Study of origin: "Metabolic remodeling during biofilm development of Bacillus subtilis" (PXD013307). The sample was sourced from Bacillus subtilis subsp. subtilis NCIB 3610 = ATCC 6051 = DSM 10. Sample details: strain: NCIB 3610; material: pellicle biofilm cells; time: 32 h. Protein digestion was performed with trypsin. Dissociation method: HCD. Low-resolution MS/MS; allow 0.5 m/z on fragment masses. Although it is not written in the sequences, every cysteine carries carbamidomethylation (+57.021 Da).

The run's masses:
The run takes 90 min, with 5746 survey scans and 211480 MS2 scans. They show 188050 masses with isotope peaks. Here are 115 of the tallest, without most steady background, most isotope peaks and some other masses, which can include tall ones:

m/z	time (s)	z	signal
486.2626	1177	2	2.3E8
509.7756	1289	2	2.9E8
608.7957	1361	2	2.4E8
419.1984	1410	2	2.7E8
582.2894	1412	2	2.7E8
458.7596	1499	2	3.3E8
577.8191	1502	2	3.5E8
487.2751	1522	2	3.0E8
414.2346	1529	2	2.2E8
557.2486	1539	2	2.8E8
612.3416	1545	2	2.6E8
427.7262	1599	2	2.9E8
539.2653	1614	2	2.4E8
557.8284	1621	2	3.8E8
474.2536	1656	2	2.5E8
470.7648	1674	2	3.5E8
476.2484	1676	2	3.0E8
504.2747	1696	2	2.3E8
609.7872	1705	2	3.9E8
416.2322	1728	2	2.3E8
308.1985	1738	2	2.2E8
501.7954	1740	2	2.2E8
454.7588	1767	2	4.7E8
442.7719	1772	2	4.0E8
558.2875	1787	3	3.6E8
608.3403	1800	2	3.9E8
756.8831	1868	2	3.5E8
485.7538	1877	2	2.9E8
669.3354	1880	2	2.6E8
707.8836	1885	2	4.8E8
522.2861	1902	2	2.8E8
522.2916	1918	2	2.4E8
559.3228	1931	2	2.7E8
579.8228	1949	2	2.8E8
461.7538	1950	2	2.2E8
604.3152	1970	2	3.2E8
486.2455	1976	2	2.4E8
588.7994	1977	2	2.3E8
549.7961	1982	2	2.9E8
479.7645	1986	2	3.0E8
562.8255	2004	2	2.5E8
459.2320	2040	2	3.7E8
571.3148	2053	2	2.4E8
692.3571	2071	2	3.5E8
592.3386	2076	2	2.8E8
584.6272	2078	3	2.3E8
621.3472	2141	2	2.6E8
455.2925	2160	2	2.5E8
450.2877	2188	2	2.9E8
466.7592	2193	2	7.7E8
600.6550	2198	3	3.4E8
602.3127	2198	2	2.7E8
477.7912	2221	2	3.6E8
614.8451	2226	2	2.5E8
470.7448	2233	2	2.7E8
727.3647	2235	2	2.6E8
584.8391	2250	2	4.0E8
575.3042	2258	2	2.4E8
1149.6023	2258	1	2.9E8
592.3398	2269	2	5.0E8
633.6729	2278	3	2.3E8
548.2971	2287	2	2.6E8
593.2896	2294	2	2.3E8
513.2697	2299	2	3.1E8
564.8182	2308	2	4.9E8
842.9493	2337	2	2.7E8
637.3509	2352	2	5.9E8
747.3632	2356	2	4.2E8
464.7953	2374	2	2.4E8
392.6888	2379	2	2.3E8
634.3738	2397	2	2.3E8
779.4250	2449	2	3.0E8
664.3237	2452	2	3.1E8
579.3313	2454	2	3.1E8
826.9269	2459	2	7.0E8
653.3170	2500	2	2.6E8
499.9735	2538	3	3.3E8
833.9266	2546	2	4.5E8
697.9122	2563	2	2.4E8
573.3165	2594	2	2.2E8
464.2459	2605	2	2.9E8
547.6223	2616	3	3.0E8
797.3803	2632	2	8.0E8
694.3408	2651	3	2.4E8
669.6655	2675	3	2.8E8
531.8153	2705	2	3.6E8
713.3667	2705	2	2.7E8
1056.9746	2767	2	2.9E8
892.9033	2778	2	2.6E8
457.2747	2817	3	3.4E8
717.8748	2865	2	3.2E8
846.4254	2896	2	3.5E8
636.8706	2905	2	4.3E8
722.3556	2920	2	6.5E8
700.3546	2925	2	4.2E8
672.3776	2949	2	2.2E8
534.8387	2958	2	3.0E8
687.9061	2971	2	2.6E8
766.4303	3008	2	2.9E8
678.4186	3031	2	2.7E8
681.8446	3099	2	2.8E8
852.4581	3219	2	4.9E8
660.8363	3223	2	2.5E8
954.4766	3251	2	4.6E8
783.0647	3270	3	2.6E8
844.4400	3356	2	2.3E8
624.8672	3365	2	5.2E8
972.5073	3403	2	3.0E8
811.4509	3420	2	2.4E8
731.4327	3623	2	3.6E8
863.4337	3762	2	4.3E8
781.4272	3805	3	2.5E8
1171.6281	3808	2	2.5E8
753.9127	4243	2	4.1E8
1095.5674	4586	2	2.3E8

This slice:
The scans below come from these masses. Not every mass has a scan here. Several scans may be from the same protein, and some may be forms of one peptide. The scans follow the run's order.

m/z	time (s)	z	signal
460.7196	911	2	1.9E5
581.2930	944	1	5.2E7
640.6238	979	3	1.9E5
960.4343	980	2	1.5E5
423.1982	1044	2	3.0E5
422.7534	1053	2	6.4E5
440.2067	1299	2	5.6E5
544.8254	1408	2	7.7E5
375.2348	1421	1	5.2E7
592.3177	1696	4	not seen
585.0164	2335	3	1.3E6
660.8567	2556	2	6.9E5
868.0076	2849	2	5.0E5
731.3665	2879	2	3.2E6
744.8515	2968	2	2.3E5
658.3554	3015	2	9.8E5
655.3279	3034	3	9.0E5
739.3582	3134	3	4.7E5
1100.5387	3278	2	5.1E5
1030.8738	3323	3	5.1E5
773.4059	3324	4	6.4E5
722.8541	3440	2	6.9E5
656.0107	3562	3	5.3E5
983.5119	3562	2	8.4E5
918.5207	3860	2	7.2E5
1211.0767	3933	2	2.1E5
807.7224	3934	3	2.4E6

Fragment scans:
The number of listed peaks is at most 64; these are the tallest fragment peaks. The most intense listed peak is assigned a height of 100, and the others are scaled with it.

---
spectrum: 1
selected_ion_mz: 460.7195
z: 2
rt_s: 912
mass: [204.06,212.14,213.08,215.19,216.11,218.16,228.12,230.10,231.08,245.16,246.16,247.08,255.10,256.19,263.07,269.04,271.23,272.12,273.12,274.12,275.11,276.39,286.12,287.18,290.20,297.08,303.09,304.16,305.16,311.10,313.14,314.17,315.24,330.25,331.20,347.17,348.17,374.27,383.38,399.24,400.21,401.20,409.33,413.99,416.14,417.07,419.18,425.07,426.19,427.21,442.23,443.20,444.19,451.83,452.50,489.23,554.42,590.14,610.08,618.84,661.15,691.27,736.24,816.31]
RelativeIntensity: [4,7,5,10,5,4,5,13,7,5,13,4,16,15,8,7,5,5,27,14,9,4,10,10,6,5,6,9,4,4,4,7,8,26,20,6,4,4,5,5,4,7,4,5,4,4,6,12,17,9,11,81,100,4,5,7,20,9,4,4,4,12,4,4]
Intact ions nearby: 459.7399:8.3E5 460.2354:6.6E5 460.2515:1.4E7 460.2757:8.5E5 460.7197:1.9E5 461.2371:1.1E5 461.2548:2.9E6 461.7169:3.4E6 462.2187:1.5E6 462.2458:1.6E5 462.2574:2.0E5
Assignment: NDTTDVAGK
Est. probability: 99%
Other candidates: none in contention
Protein: Uncharacterized protein YozQ (yozQ, Q7WY68)
Peaks accounted for:
- 204.06: y2
- 212.14: b2-H2O
- 230.10: b2
- 303.09: a3
- 313.14: b3-H2O
- 314.17: b3-NH3
- 374.27: y4
- 489.23: y5
- 590.14: y6
- 691.27: y7

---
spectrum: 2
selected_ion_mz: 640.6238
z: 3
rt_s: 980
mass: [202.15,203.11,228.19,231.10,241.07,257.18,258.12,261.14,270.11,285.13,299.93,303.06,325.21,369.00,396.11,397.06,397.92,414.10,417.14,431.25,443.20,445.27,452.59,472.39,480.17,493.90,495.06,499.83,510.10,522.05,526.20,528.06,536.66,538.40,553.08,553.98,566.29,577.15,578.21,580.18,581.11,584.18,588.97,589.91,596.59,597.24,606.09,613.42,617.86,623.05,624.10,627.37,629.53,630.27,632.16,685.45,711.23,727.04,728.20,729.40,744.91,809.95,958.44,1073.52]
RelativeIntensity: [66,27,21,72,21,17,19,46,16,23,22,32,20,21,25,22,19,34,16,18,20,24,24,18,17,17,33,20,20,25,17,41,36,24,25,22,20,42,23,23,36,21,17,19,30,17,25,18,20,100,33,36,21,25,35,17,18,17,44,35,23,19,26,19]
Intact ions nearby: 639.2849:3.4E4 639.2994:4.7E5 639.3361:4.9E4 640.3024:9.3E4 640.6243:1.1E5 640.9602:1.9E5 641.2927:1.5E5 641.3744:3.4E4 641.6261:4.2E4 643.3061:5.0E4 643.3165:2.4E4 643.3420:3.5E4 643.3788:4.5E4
Assignment: SNTETESVNTETQTHNK
Est. probability: 99%
Other candidates: none in contention
Protein: Uncharacterized protein YozQ (yozQ, Q7WY68)
Peaks accounted for:
- 202.15: b2
- 261.14: y2
- 285.13: b3-H2O
- 303.06: b3
- 414.10: b4-H2O
- 480.17: y8^2+
- 536.66: y9^2+
- 596.59: b11^2+
- 627.37: y5
- 630.27: y11^2+
- 711.23: b13^2+ or y6-NH3
- 728.20: y6
- 744.91: y13^2+
- 958.44: y8

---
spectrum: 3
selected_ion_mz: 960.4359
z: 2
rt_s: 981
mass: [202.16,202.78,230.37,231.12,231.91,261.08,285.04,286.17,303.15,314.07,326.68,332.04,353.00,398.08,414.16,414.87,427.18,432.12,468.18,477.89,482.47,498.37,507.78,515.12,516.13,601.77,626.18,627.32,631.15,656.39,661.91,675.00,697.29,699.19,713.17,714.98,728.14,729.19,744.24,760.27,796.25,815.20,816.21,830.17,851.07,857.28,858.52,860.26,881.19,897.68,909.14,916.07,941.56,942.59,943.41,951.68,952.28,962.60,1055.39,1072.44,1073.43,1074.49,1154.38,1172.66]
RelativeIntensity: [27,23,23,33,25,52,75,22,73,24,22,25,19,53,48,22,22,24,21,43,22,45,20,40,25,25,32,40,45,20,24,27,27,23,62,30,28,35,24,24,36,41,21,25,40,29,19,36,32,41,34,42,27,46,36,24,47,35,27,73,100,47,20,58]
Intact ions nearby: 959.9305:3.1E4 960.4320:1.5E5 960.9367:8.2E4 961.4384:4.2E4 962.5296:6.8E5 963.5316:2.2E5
The same neutral mass as scan 2, at another charge and at about the same time. Recurring here: scan 2's b2, b3, y2 and y5.
Assignment: SNTETESVNTETQTHNK
Est. probability: 99%
Other candidates: none in contention
Protein: Uncharacterized protein YozQ (yozQ, Q7WY68)
Peaks accounted for:
- 202.16: b2
- 261.08: y2
- 285.04: b3-H2O
- 303.15: b3
- 398.08: y3
- 414.16: b4-H2O
- 432.12: b4
- 515.12: b5-H2O
- 627.32: y5
- 857.28: y7
- 951.68: precursor-H2O^2+
- 1072.44: y9

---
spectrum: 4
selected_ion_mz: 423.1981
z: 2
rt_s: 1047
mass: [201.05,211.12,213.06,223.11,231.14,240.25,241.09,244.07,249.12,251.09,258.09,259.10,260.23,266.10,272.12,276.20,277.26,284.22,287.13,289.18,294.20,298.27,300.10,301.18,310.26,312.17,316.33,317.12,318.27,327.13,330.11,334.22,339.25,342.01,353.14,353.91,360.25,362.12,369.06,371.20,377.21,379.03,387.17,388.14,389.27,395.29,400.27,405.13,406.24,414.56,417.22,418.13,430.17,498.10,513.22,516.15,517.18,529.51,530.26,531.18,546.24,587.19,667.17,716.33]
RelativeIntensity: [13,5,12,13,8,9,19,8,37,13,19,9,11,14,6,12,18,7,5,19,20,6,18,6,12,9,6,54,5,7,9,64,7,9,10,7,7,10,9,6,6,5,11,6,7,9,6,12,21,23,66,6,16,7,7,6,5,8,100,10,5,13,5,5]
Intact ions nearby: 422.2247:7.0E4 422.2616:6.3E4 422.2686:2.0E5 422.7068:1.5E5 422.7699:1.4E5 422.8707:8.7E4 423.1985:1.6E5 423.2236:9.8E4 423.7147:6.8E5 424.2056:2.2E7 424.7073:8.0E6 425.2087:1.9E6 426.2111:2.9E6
Assignment: none found

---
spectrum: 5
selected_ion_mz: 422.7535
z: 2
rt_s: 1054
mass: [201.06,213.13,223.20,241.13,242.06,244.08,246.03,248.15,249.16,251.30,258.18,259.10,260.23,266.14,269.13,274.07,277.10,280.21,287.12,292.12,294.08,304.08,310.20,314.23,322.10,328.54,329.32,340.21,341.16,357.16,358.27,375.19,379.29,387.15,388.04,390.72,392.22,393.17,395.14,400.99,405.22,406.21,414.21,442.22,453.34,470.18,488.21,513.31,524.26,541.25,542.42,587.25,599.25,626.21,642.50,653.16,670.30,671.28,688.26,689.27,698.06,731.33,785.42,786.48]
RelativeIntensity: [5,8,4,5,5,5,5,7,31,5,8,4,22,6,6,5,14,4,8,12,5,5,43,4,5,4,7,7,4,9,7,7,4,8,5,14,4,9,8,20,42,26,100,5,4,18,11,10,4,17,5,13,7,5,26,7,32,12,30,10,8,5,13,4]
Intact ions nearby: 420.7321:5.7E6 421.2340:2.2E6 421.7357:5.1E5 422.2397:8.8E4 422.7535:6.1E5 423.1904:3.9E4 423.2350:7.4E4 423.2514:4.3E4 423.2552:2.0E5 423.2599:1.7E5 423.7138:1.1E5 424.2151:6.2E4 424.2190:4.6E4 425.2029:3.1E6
Assignment: RTVLAER
Est. probability: 99%
Other candidates: none in contention
Protein: Porphobilinogen deaminase (hemC, P16616)
Peaks accounted for:
- 241.13: b2-NH3
- 258.18: b2
- 287.12: y2-NH3
- 304.08: y2
- 340.21: b3-NH3
- 357.16: b3
- 375.19: y3
- 442.22: a4
- 470.18: b4 or y4-H2O
- 488.21: y4
- 513.31: a5
- 524.26: b5-NH3
- 541.25: b5
- 542.42: b5 isotope
- 587.25: y5
- 670.30: b6
- 688.26: y6
- 689.27: y6 isotope

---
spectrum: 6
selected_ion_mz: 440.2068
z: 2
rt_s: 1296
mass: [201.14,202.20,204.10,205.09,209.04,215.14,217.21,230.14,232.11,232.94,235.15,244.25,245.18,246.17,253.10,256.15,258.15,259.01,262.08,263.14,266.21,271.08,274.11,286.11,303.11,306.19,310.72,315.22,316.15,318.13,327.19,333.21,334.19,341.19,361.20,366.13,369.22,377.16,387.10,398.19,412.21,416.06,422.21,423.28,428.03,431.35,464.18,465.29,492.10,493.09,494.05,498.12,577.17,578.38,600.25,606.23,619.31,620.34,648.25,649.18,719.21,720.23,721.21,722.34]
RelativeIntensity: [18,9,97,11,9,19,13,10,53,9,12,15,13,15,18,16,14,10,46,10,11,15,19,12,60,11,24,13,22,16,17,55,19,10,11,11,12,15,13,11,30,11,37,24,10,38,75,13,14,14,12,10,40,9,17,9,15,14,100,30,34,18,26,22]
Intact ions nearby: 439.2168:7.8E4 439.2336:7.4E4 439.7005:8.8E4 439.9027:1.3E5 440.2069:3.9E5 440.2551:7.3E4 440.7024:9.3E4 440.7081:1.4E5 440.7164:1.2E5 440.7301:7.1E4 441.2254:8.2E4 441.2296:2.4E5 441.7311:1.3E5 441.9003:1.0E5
Assignment: CAALMADK
Est. probability: 99%
Other candidates: none in contention
Protein: Porphobilinogen deaminase (hemC, P16616)
Peaks accounted for:
- 204.10: a2
- 232.11: b2
- 262.08: y2
- 303.11: b3
- 333.21: y3
- 398.19: b4-H2O
- 416.06: b4
- 431.35: precursor-H2O^2+
- 464.18: y4
- 465.29: y4 isotope
- 577.17: y5
- 600.25: b6-H2O
- 648.25: y6
- 649.18: y6 isotope
- 719.21: y7
- 720.23: y7 isotope

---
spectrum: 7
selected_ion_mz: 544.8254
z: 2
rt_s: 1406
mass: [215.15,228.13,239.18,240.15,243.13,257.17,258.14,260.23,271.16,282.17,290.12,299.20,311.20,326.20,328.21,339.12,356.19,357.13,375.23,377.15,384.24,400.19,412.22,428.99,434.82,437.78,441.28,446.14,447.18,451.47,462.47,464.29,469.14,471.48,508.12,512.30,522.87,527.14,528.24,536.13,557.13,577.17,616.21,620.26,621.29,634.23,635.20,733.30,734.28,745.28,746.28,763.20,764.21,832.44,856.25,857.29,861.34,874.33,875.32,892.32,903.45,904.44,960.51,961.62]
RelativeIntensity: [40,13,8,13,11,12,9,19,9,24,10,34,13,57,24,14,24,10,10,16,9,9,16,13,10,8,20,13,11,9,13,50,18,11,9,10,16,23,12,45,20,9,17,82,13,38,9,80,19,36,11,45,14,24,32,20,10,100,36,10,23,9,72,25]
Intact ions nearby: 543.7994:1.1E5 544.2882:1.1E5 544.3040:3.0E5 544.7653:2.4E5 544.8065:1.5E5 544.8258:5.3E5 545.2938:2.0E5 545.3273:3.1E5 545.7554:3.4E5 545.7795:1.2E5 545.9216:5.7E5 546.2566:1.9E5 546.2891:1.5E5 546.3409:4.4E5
Assignment: KGAVIGTSSLR
Est. probability: 99%
Other candidates: none in contention
Protein: Porphobilinogen deaminase (hemC, P16616)
Peaks accounted for:
- 239.18: b3-H2O
- 240.15: b3-NH3
- 257.17: b3
- 271.16: y2-NH3
- 282.17: y5^2+
- 328.21: a4
- 339.12: b4-NH3
- 356.19: b4
- 375.23: y3
- 536.13: precursor-H2O^2+
- 620.26: y6
- 621.29: y6 isotope
- 733.30: y7
- 734.28: y7 isotope
- 832.44: y8
- 903.45: y9
- 904.44: y9 isotope
- 960.51: y10
- 961.62: y10 isotope

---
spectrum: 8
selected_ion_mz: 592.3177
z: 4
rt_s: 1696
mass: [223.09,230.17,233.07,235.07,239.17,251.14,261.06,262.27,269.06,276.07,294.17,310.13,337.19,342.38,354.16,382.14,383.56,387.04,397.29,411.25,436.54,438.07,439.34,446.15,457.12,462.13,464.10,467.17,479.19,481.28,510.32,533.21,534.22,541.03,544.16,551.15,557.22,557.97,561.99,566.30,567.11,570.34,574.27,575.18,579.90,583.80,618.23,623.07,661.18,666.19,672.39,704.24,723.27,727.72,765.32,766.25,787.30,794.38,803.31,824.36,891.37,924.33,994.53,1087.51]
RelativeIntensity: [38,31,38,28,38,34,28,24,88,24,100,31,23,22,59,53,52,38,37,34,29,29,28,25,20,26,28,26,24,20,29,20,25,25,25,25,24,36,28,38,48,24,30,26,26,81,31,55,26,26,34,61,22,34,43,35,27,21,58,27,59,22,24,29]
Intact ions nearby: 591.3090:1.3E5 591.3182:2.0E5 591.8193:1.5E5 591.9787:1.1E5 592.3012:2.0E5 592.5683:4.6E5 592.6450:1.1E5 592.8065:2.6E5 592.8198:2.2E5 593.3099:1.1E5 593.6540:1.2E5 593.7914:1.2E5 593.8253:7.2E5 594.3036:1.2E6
Assignment: AQHTIDQTQVIHTKPSALSYK
Est. probability: 99%
Other candidates: none in contention
Protein: Dihydropteroate synthase (sul, P28822)
Peaks accounted for:
- 276.07: b5^2+
- 310.13: y2
- 337.19: b3
- 397.29: y3
- 438.07: b4
- 510.32: y4
- 533.21: b5-H2O
- 534.22: b5-NH3
- 551.15: b5
- 561.99: b10^2+
- 566.30: y10^2+
- 567.11: b15^3+
- 618.23: b11^2+
- 623.07: y11^2+
- 666.19: b6
- 672.39: y12^2+
- 723.27: y19^3+
- 765.32: y7
- 787.30: y14^2+
- 794.38: b7
- 994.53: y9

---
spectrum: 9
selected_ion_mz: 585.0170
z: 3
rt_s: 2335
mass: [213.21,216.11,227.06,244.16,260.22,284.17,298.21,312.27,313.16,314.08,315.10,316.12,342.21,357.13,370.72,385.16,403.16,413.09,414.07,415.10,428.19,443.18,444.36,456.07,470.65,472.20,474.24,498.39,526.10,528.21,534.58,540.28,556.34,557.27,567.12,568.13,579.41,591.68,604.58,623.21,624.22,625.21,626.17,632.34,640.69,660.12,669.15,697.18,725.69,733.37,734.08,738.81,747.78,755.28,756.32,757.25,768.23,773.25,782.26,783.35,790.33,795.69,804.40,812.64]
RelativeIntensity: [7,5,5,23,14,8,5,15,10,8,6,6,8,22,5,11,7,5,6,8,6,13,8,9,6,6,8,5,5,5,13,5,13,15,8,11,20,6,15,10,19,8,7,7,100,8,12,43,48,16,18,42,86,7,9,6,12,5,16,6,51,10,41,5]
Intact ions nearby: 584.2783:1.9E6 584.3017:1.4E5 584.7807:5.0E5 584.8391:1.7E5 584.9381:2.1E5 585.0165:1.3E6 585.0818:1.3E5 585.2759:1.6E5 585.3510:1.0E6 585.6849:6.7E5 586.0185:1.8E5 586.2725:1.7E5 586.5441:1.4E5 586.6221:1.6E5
Assignment: RSAQLLIERPDLTIK
Est. probability: 99%
Other candidates: none in contention
Protein: Porphobilinogen deaminase (hemC, P16616)
Peaks accounted for:
- 216.11: a2
- 227.06: b2-NH3
- 244.16: b2
- 260.22: y2
- 298.21: b3-NH3
- 443.18: b4
- 474.24: y4
- 556.34: b5
- 640.69: b11^2+
- 697.18: b12^2+
- 747.78: b13^2+
- 804.40: b14^2+

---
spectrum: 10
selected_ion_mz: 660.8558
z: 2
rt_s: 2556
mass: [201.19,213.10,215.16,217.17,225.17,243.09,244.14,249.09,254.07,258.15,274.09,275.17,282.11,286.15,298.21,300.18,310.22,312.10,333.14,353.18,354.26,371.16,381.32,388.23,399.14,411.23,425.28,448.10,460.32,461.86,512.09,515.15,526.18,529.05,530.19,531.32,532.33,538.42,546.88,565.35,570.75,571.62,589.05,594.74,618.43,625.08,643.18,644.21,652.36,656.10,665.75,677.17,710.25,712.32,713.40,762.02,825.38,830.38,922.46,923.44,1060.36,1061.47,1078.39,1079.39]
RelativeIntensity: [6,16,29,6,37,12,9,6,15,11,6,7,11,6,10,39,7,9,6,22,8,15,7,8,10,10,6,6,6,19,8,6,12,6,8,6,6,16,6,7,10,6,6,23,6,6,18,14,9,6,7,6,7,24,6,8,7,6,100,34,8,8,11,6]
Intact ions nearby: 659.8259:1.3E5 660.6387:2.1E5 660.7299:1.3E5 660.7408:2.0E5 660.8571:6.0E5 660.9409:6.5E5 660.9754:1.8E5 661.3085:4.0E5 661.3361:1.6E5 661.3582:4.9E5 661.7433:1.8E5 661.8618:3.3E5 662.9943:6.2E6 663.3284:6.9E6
Assignment: ELGVPISVDTYK
Est. probability: 99%
Other candidates: none in contention
Protein: Dihydropteroate synthase (sul, P28822)
Peaks accounted for:
- 215.16: a2
- 225.17: b2-H2O
- 243.09: b2
- 282.11: b3-H2O
- 300.18: b3
- 310.22: y2
- 371.16: a4
- 381.32: b4-H2O
- 399.14: b4
- 411.23: y3
- 461.86: y8^2+
- 526.18: y4
- 712.32: y6
- 713.40: y6 isotope
- 825.38: y7
- 922.46: y8
- 923.44: y8 isotope
- 1061.47: y10-NH3

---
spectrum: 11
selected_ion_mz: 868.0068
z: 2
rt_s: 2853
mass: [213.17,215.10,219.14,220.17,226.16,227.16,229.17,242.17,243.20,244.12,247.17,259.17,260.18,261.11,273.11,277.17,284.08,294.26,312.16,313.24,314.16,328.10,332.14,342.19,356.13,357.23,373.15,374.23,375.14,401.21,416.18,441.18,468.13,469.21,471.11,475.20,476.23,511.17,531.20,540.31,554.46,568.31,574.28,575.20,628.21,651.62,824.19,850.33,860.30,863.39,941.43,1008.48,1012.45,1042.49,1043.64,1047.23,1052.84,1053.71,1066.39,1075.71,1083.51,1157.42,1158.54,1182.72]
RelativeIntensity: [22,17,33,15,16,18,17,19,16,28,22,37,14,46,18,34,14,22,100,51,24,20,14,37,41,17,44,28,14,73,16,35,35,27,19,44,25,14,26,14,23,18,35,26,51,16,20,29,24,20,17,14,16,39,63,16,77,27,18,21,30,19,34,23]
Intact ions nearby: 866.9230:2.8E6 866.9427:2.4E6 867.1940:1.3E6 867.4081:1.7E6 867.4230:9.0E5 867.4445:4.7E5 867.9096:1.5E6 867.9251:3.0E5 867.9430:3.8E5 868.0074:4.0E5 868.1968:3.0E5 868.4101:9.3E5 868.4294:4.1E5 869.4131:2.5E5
Assignment: no peptide assigned

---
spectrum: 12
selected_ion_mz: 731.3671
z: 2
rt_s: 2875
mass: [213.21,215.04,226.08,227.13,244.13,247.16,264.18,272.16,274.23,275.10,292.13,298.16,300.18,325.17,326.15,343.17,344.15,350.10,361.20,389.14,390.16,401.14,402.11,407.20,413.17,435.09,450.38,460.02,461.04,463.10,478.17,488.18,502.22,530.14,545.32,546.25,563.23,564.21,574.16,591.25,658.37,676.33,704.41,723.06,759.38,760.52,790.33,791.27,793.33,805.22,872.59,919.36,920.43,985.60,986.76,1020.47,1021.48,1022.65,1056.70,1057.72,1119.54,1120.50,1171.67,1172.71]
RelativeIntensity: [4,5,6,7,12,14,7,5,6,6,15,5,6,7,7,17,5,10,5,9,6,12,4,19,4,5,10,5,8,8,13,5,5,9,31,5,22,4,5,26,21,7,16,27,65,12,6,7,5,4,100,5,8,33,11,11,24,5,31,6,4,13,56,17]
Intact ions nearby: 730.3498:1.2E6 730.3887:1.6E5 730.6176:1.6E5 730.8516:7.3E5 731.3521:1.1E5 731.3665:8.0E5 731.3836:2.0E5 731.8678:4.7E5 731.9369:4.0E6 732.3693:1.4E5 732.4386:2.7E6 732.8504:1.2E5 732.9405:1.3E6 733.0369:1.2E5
Assignment: QDVVTEFLEPER
Est. probability: 90%
Other candidates: none in contention
Protein: Porphobilinogen deaminase (hemC, P16616)
Peaks accounted for:
- 226.08: b2-H2O
- 227.13: b2-NH3
- 244.13: b2
- 325.17: b3-H2O
- 343.17: b3
- 401.14: y3
- 402.11: y3 isotope
- 530.14: y4
- 658.37: y11-H2O^2+
- 790.33: y6
- 919.36: y7
- 1020.47: y8
- 1119.54: y9

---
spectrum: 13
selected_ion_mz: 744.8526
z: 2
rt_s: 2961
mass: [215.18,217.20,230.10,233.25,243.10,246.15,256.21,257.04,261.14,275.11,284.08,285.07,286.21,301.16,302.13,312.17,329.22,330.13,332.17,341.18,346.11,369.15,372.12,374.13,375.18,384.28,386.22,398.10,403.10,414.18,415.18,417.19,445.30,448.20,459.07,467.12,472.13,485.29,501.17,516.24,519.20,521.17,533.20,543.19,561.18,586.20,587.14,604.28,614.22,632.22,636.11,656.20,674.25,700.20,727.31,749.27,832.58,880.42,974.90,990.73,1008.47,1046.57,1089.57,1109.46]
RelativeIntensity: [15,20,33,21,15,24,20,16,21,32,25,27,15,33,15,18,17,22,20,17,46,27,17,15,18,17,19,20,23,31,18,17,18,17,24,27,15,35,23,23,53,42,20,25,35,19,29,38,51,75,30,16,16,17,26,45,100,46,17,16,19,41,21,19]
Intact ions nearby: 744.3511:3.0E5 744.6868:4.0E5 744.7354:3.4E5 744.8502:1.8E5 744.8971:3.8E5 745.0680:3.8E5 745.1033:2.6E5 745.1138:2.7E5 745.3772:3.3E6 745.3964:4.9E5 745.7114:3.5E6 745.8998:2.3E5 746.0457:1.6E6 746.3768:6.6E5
Assignment: TESVNTETQTHNK
Est. probability: 35%
Other candidates: another sequence or form 65%
Protein: Uncharacterized protein YozQ (yozQ, Q7WY68), if the peptide is right
Peaks accounted for:
- 243.10: y2-H2O
- 261.14: y2
- 398.10: y3
- 417.19: b4
- 614.22: b6-H2O
- 632.22: b6

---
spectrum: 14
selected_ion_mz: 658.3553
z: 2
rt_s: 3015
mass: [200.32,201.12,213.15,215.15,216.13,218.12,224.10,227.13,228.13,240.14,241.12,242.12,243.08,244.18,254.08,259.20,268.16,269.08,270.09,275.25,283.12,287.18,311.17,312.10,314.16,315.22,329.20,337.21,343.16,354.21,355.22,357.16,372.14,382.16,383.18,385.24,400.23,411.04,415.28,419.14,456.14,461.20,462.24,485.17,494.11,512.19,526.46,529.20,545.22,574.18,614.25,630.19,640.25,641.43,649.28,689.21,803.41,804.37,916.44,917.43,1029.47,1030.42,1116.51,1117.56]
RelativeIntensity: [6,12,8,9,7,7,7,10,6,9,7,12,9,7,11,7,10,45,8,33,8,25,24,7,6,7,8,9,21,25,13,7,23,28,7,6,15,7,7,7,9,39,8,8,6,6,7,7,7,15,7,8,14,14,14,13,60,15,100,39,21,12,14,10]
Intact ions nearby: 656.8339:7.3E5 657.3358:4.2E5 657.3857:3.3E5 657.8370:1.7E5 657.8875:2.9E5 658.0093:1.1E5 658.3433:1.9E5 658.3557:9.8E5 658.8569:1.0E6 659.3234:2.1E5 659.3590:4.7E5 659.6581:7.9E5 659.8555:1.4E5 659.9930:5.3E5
Assignment: AGASIINDIWGAK
Est. probability: 99%
Other candidates: none in contention
Protein: Dihydropteroate synthase (sul, P28822)
Peaks accounted for:
- 201.12: y2-NH3
- 218.12: y2
- 259.20: a4
- 269.08: b4-H2O
- 275.25: y3
- 287.18: b4
- 372.14: a5
- 382.16: b5-H2O
- 383.18: b5-H2O isotope
- 400.23: b5
- 461.20: y4
- 462.24: y4 isotope
- 485.17: a6
- 574.18: y5
- 649.28: precursor-H2O^2+
- 689.21: y6
- 803.41: y7
- 804.37: y7 isotope
- 916.44: y8
- 917.43: y8 isotope
- 1029.47: y9
- 1030.42: y9 isotope
- 1116.51: y10
- 1117.56: y10 isotope

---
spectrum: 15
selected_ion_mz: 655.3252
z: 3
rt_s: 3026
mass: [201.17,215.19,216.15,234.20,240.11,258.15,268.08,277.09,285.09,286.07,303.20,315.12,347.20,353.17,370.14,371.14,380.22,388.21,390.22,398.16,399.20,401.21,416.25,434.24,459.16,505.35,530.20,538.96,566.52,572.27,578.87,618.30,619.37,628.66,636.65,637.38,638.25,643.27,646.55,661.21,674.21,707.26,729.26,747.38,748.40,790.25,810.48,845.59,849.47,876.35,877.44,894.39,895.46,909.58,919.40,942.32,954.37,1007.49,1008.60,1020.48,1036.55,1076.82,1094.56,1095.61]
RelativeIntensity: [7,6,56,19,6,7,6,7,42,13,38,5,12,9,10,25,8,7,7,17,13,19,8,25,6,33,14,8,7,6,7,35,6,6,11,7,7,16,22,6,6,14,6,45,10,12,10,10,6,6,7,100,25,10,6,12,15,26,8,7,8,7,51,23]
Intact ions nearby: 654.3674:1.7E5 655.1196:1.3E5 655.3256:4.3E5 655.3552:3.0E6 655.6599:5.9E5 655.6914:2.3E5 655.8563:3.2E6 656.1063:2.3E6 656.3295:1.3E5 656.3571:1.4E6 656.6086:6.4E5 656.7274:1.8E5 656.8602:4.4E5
Compared with scan 12, the neutral mass is about 502.23 Da heavier. Recurring here: that scan's y3, y4, y6, y7 and y8. Shifted by that mass: that scan's b3 to 845.59 (b7 here).
Assignment: MGWKQDVVTEFLEPER
Est. probability: 90%
Other candidates: none in contention
Protein: Porphobilinogen deaminase (hemC, P16616)
Peaks accounted for:
- 201.17: y3^2+
- 347.20: a3
- 401.21: y3
- 530.20: y4
- 578.87: b10-H2O^2+
- 643.27: y5
- 661.21: b11^2+
- 729.26: b6-NH3
- 790.25: y6
- 845.59: b7
- 919.40: y7
- 1020.48: y8

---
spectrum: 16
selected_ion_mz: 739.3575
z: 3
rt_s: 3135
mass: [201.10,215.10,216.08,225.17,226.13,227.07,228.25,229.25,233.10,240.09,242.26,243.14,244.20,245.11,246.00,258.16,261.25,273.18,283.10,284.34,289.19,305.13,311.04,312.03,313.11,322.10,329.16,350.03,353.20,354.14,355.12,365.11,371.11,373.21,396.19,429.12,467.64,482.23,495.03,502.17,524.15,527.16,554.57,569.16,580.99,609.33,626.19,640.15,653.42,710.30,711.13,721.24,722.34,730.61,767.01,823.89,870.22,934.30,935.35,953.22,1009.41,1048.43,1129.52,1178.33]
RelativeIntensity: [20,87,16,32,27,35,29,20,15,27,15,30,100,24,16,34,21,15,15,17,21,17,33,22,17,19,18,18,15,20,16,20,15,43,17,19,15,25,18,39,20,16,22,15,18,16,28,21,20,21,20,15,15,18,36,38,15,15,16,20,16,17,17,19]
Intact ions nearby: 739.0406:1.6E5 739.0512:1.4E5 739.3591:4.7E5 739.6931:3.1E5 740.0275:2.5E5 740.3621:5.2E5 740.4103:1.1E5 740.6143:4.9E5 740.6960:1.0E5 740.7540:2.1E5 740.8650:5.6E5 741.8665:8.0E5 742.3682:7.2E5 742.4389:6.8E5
Assignment: EIEQALLNEEIDM(+15.99)AVHSMK
Est. probability: 95%
Other candidates: none in contention
Protein: Porphobilinogen deaminase (hemC, P16616)
Peaks accounted for:
- 215.10: a2
- 225.17: b2-H2O
- 243.14: b2
- 350.03: y9^3+
- 354.14: b3-H2O
- 365.11: y3
- 482.23: b4-H2O
- 502.17: y4
- 524.15: y9^2+
- 653.42: y11^2+
- 710.30: y12^2+
- 767.01: y13^2+
- 823.89: y14^2+
- 934.30: y8

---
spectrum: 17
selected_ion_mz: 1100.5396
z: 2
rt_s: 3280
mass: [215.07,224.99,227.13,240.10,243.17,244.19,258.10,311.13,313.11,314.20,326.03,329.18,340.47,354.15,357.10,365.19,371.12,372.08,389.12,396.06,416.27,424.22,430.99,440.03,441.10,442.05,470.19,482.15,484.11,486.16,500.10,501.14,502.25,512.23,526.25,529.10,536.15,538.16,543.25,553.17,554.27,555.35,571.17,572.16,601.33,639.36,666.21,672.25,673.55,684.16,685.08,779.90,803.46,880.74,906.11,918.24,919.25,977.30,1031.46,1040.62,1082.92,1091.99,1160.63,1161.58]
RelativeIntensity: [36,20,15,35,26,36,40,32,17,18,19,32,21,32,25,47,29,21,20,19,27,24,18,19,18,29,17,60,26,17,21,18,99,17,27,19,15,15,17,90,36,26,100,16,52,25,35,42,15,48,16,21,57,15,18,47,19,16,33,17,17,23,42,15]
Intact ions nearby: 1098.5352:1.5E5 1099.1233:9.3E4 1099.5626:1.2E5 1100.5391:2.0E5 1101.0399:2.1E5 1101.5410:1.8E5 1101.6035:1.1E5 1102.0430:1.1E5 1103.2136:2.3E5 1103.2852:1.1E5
Against scan 16, the neutral mass is about 15.99 Da lighter. Shared peaks include scan 16's b2, y3 and y4. Moved by the same mass: that scan's y8 to 918.24.
Assignment: EIEQALLNEEIDMAVHSMK
Est. probability: 99%
Other candidates: none in contention
Protein: Porphobilinogen deaminase (hemC, P16616)
Peaks accounted for:
- 215.07: a2
- 224.99: b2-H2O
- 243.17: b2
- 354.15: b3-H2O
- 365.19: y3
- 482.15: b4-H2O
- 500.10: b4
- 502.25: y4
- 543.25: a5
- 553.17: b5-H2O
- 554.27: b5-H2O isotope
- 571.17: b5
- 572.16: b5 isotope
- 601.33: y5
- 666.21: b6-H2O
- 672.25: y6
- 684.16: b6
- 685.08: b6 isotope
- 803.46: y7
- 918.24: y8
- 919.25: y8 isotope
- 1031.46: y9
- 1040.62: b9
- 1160.63: y10
- 1161.58: y10 isotope

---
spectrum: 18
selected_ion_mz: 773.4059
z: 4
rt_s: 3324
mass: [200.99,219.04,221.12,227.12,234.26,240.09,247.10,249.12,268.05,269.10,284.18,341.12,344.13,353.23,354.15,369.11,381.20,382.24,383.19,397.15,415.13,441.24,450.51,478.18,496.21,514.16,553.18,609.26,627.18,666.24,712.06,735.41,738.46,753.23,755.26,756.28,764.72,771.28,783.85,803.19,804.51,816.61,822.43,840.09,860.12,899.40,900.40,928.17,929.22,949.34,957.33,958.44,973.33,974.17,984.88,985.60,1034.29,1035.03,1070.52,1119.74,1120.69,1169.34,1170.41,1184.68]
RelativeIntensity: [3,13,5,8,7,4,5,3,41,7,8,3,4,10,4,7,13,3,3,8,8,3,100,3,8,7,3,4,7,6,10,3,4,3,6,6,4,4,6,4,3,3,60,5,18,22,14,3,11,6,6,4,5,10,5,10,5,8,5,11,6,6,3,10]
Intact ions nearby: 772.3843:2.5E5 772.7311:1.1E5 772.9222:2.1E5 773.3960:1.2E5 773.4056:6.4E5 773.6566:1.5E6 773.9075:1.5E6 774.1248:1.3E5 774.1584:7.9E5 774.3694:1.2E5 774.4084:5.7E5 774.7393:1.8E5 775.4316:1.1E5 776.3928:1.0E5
Assignment: DMPAVLPEGLVIGCIPEREDPRDALISK
Est. probability: 98%
Other candidates: none in contention
Protein: Porphobilinogen deaminase (hemC, P16616)
Peaks accounted for:
- 219.04: a2
- 234.26: y2
- 247.10: b2
- 344.13: b3
- 397.15: b4-H2O
- 415.13: b4
- 450.51: y8^2+
- 496.21: b5-H2O
- 514.16: b5
- 609.26: b6-H2O
- 627.18: b6
- 822.43: y22^3+
- 860.12: y23^3+
- 899.40: y8
- 900.40: y8 isotope
- 974.17: b18^2+
- 984.88: y17^2+
- 1035.03: y18^2+
- 1119.74: y20^2+

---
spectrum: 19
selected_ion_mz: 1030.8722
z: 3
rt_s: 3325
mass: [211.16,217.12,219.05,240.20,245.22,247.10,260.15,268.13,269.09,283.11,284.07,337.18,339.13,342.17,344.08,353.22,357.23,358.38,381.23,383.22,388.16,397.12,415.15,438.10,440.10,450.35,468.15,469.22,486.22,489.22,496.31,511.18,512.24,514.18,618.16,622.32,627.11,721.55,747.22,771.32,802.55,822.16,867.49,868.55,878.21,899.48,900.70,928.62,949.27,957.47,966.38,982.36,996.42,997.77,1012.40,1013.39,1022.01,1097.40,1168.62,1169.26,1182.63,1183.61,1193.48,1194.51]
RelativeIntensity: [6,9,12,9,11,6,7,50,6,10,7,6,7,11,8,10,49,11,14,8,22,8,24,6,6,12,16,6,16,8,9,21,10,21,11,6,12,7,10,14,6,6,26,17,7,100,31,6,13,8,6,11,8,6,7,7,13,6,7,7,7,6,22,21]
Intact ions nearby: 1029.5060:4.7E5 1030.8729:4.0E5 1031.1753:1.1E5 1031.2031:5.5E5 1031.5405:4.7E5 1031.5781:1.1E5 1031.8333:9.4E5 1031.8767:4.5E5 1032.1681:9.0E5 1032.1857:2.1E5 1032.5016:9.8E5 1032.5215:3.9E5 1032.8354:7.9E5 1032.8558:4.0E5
The same neutral mass as scan 18, in a different charge state and at about the same time. The peaks in common include that scan's b2, b3, b4, b5, b6, y8, y8^2+ and y22^3+.
Assignment: DMPAVLPEGLVIGCIPEREDPRDALISK
Est. probability: 90%
Other candidates: none in contention
Protein: Porphobilinogen deaminase (hemC, P16616)
Peaks accounted for:
- 217.12: y2-NH3
- 219.05: a2
- 247.10: b2
- 344.08: b3
- 397.12: b4-H2O
- 415.15: b4
- 450.35: y8^2+
- 486.22: a5
- 496.31: b5-H2O
- 514.18: b5
- 627.11: b6
- 802.55: y7
- 822.16: y22^3+
- 899.48: y8
- 928.62: y16^2+
- 982.36: b27^3+
- 996.42: y9-H2O

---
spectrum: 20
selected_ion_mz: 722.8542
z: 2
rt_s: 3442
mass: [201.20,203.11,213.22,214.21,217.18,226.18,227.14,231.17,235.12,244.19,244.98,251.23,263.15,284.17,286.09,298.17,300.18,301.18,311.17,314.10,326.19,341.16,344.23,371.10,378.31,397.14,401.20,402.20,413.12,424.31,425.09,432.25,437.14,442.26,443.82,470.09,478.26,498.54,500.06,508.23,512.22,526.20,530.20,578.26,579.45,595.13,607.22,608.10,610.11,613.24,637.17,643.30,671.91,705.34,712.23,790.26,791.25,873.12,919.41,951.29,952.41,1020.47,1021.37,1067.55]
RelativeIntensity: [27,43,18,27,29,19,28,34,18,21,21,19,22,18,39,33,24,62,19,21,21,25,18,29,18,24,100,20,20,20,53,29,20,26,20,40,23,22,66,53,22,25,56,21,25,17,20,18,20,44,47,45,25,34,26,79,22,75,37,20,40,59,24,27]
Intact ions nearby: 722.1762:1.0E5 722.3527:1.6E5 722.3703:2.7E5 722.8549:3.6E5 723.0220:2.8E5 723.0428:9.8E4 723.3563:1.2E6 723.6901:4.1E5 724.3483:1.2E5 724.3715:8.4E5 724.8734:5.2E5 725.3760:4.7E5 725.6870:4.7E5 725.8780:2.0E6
Relative to scan 12, this peptide measures about 17.03 Da lighter. Shared peaks include scan 12's y3, y4, y6, y7 and y8. Moved by the same mass: scan 12's b2 to 227.14, b3 to 326.19.
Assignment: (-17.03)-QDVVTEFLEPER
Est. probability: 99%
Other candidates: none in contention
Protein: Porphobilinogen deaminase (hemC, P16616)
Peaks accounted for:
- 227.14: b2
- 298.17: a3
- 326.19: b3
- 397.14: a4
- 401.20: y3
- 402.20: y3 isotope
- 425.09: b4
- 508.23: b5-H2O
- 512.22: y4-H2O
- 526.20: b5
- 530.20: y4
- 643.30: y5
- 790.26: y6
- 791.25: y6 isotope
- 919.41: y7
- 1020.47: y8
- 1021.37: y8 isotope

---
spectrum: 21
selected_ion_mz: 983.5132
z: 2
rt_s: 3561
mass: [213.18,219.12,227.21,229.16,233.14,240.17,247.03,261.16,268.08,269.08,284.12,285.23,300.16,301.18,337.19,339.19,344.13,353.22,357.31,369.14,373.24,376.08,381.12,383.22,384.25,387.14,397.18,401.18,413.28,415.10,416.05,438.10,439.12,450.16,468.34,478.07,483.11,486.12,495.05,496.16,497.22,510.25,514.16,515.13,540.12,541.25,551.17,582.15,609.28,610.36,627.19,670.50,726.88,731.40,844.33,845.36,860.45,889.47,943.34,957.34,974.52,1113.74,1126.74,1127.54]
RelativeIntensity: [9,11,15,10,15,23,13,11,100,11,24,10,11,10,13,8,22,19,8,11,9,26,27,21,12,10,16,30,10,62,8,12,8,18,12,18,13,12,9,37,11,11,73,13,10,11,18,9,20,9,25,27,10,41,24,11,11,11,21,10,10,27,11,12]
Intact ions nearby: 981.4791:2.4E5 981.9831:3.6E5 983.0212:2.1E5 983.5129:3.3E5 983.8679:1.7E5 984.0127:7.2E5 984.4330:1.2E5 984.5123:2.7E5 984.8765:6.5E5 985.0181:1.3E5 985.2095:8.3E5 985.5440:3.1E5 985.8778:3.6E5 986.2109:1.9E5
Compared with scan 18, the neutral mass is about 1124.58 Da lighter. Shared peaks include that scan's b2, b3, b4 and b6.
Assignment: DMPAVLPEGLVIGCIPER
Est. probability: 95%
Other candidates: none in contention
Protein: Porphobilinogen deaminase (hemC, P16616)
Peaks accounted for:
- 219.12: a2
- 247.03: b2
- 344.13: b3
- 383.22: y3-H2O
- 387.14: a4
- 397.18: b4-H2O
- 401.18: y3
- 415.10: b4
- 416.05: b4 isotope
- 486.12: a5
- 496.16: b5-H2O
- 497.22: b5-H2O isotope
- 514.16: y4 or b5
- 609.28: b6-H2O
- 610.36: b6-H2O isotope
- 627.19: b6
- 670.50: y12^2+
- 726.88: y13^2+
- 731.40: y6
- 844.33: y7
- 845.36: y7 isotope
- 860.45: y16^2+
- 943.34: y8
- 974.52: precursor-H2O^2+
- 1113.74: y10

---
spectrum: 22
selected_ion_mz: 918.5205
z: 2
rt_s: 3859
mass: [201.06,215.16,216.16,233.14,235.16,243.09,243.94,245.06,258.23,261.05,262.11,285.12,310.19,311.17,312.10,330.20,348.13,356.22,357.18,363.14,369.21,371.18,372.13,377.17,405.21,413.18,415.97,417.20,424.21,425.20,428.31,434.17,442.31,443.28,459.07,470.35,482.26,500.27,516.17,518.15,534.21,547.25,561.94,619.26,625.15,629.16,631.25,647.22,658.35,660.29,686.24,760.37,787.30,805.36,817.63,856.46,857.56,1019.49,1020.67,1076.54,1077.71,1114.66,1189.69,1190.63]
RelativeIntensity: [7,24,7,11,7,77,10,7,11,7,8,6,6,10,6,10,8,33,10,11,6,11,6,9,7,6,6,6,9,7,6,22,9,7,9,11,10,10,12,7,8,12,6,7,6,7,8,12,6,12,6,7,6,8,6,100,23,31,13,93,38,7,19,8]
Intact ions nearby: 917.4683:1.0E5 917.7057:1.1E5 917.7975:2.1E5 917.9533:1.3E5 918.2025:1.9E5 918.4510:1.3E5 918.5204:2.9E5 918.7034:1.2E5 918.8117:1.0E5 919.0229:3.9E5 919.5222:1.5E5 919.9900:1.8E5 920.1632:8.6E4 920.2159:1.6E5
Assignment: LEIFSGLGYPVLLATSR
Est. probability: 98%
Other candidates: none in contention
Protein: Dihydropteroate synthase (sul, P28822)
Peaks accounted for:
- 215.16: a2
- 243.09: b2
- 262.11: y2
- 356.22: b3
- 357.18: b3 isotope
- 363.14: y3
- 417.20: y4-NH3
- 434.17: y4
- 547.25: y5
- 619.26: a6
- 629.16: b6-H2O
- 647.22: b6
- 658.35: y13-H2O^2+
- 660.29: y6
- 760.37: b7
- 856.46: y8
- 857.56: y8 isotope
- 1019.49: y9
- 1020.67: y9 isotope
- 1076.54: y10
- 1077.71: y10 isotope
- 1189.69: y11
- 1190.63: y11 isotope

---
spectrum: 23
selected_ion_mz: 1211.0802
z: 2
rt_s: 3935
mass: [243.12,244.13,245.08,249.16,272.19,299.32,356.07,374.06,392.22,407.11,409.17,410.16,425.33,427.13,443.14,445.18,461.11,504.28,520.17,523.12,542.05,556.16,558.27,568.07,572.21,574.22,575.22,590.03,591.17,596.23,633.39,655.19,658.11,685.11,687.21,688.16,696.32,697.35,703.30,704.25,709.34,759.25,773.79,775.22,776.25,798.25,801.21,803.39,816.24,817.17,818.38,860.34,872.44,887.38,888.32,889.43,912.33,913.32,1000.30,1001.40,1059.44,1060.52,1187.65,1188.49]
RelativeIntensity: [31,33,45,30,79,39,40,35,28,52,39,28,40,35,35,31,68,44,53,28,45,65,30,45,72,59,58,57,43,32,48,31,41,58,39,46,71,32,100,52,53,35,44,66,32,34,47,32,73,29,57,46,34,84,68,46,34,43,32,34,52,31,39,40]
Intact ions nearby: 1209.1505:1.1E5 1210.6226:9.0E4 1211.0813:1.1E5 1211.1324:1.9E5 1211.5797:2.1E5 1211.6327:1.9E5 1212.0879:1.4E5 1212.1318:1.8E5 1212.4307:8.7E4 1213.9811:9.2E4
Assignment: ESDEELLALFSQFTDEYTKR
Est. probability: 99%
Other candidates: none in contention
Protein: Porphobilinogen deaminase (hemC, P16616)
Peaks accounted for:
- 443.14: b4-H2O
- 461.11: b4
- 590.03: b5
- 696.32: y5
- 697.35: y5 isotope
- 703.30: b6
- 704.25: b6 isotope
- 803.39: y13^2+
- 816.24: b7
- 817.17: b7 isotope
- 887.38: b8
- 912.33: y7
- 1000.30: b9
- 1059.44: y8
- 1060.52: y8 isotope
- 1187.65: y9

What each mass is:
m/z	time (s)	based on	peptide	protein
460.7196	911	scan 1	NDTTDVAGK	yozQ
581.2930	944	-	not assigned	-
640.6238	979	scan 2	SNTETESVNTETQTHNK	yozQ
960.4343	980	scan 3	SNTETESVNTETQTHNK	yozQ
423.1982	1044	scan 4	not assigned	-
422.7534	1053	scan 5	RTVLAER	hemC
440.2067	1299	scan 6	CAALMADK	hemC
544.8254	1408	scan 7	KGAVIGTSSLR	hemC
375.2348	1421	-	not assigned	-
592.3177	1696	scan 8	AQHTIDQTQVIHTKPSALSYK	sul
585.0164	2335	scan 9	RSAQLLIERPDLTIK	hemC
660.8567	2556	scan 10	ELGVPISVDTYK	sul
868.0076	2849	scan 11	not assigned	-
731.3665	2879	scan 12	QDVVTEFLEPER	hemC
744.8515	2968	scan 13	TESVNTETQTHNK (only a guess)	yozQ, if the peptide is right
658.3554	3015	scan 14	AGASIINDIWGAK	sul
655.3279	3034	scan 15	MGWKQDVVTEFLEPER	hemC
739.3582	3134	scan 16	EIEQALLNEEIDM(+15.99)AVHSMK	hemC
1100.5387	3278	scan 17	EIEQALLNEEIDMAVHSMK	hemC
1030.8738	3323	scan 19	DMPAVLPEGLVIGCIPEREDPRDALISK	hemC
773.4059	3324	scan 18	DMPAVLPEGLVIGCIPEREDPRDALISK	hemC
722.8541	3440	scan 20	(-17.03)-QDVVTEFLEPER	hemC
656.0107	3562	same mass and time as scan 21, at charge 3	DMPAVLPEGLVIGCIPER	hemC
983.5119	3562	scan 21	DMPAVLPEGLVIGCIPER	hemC
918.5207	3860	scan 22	LEIFSGLGYPVLLATSR	sul
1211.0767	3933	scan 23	ESDEELLALFSQFTDEYTKR	hemC
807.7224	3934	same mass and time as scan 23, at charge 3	ESDEELLALFSQFTDEYTKR	hemC

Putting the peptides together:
- Scans 1, 2 and 3: 2 peptides of Uncharacterized protein YozQ (yozQ, Q7WY68). These scans cover residues 31-47 and 51-59 of its 97 residues. Scan 13 may belong here too.
- Scans 5, 6, 7, 9, 12, 15, 16, 17, 18, 19, 20, 21 and 23: 10 peptides of Porphobilinogen deaminase (hemC, P16616). These scans cover residues 64-110, 120-145, 176-191, 207-232 and 289-296 of its 314 residues.
- Scans 8, 10, 14 and 22: 4 peptides of Dihydropteroate synthase (sul, P28822). These scans cover residues 2-22, 98-109, 119-131 and 208-224 of its 285 residues.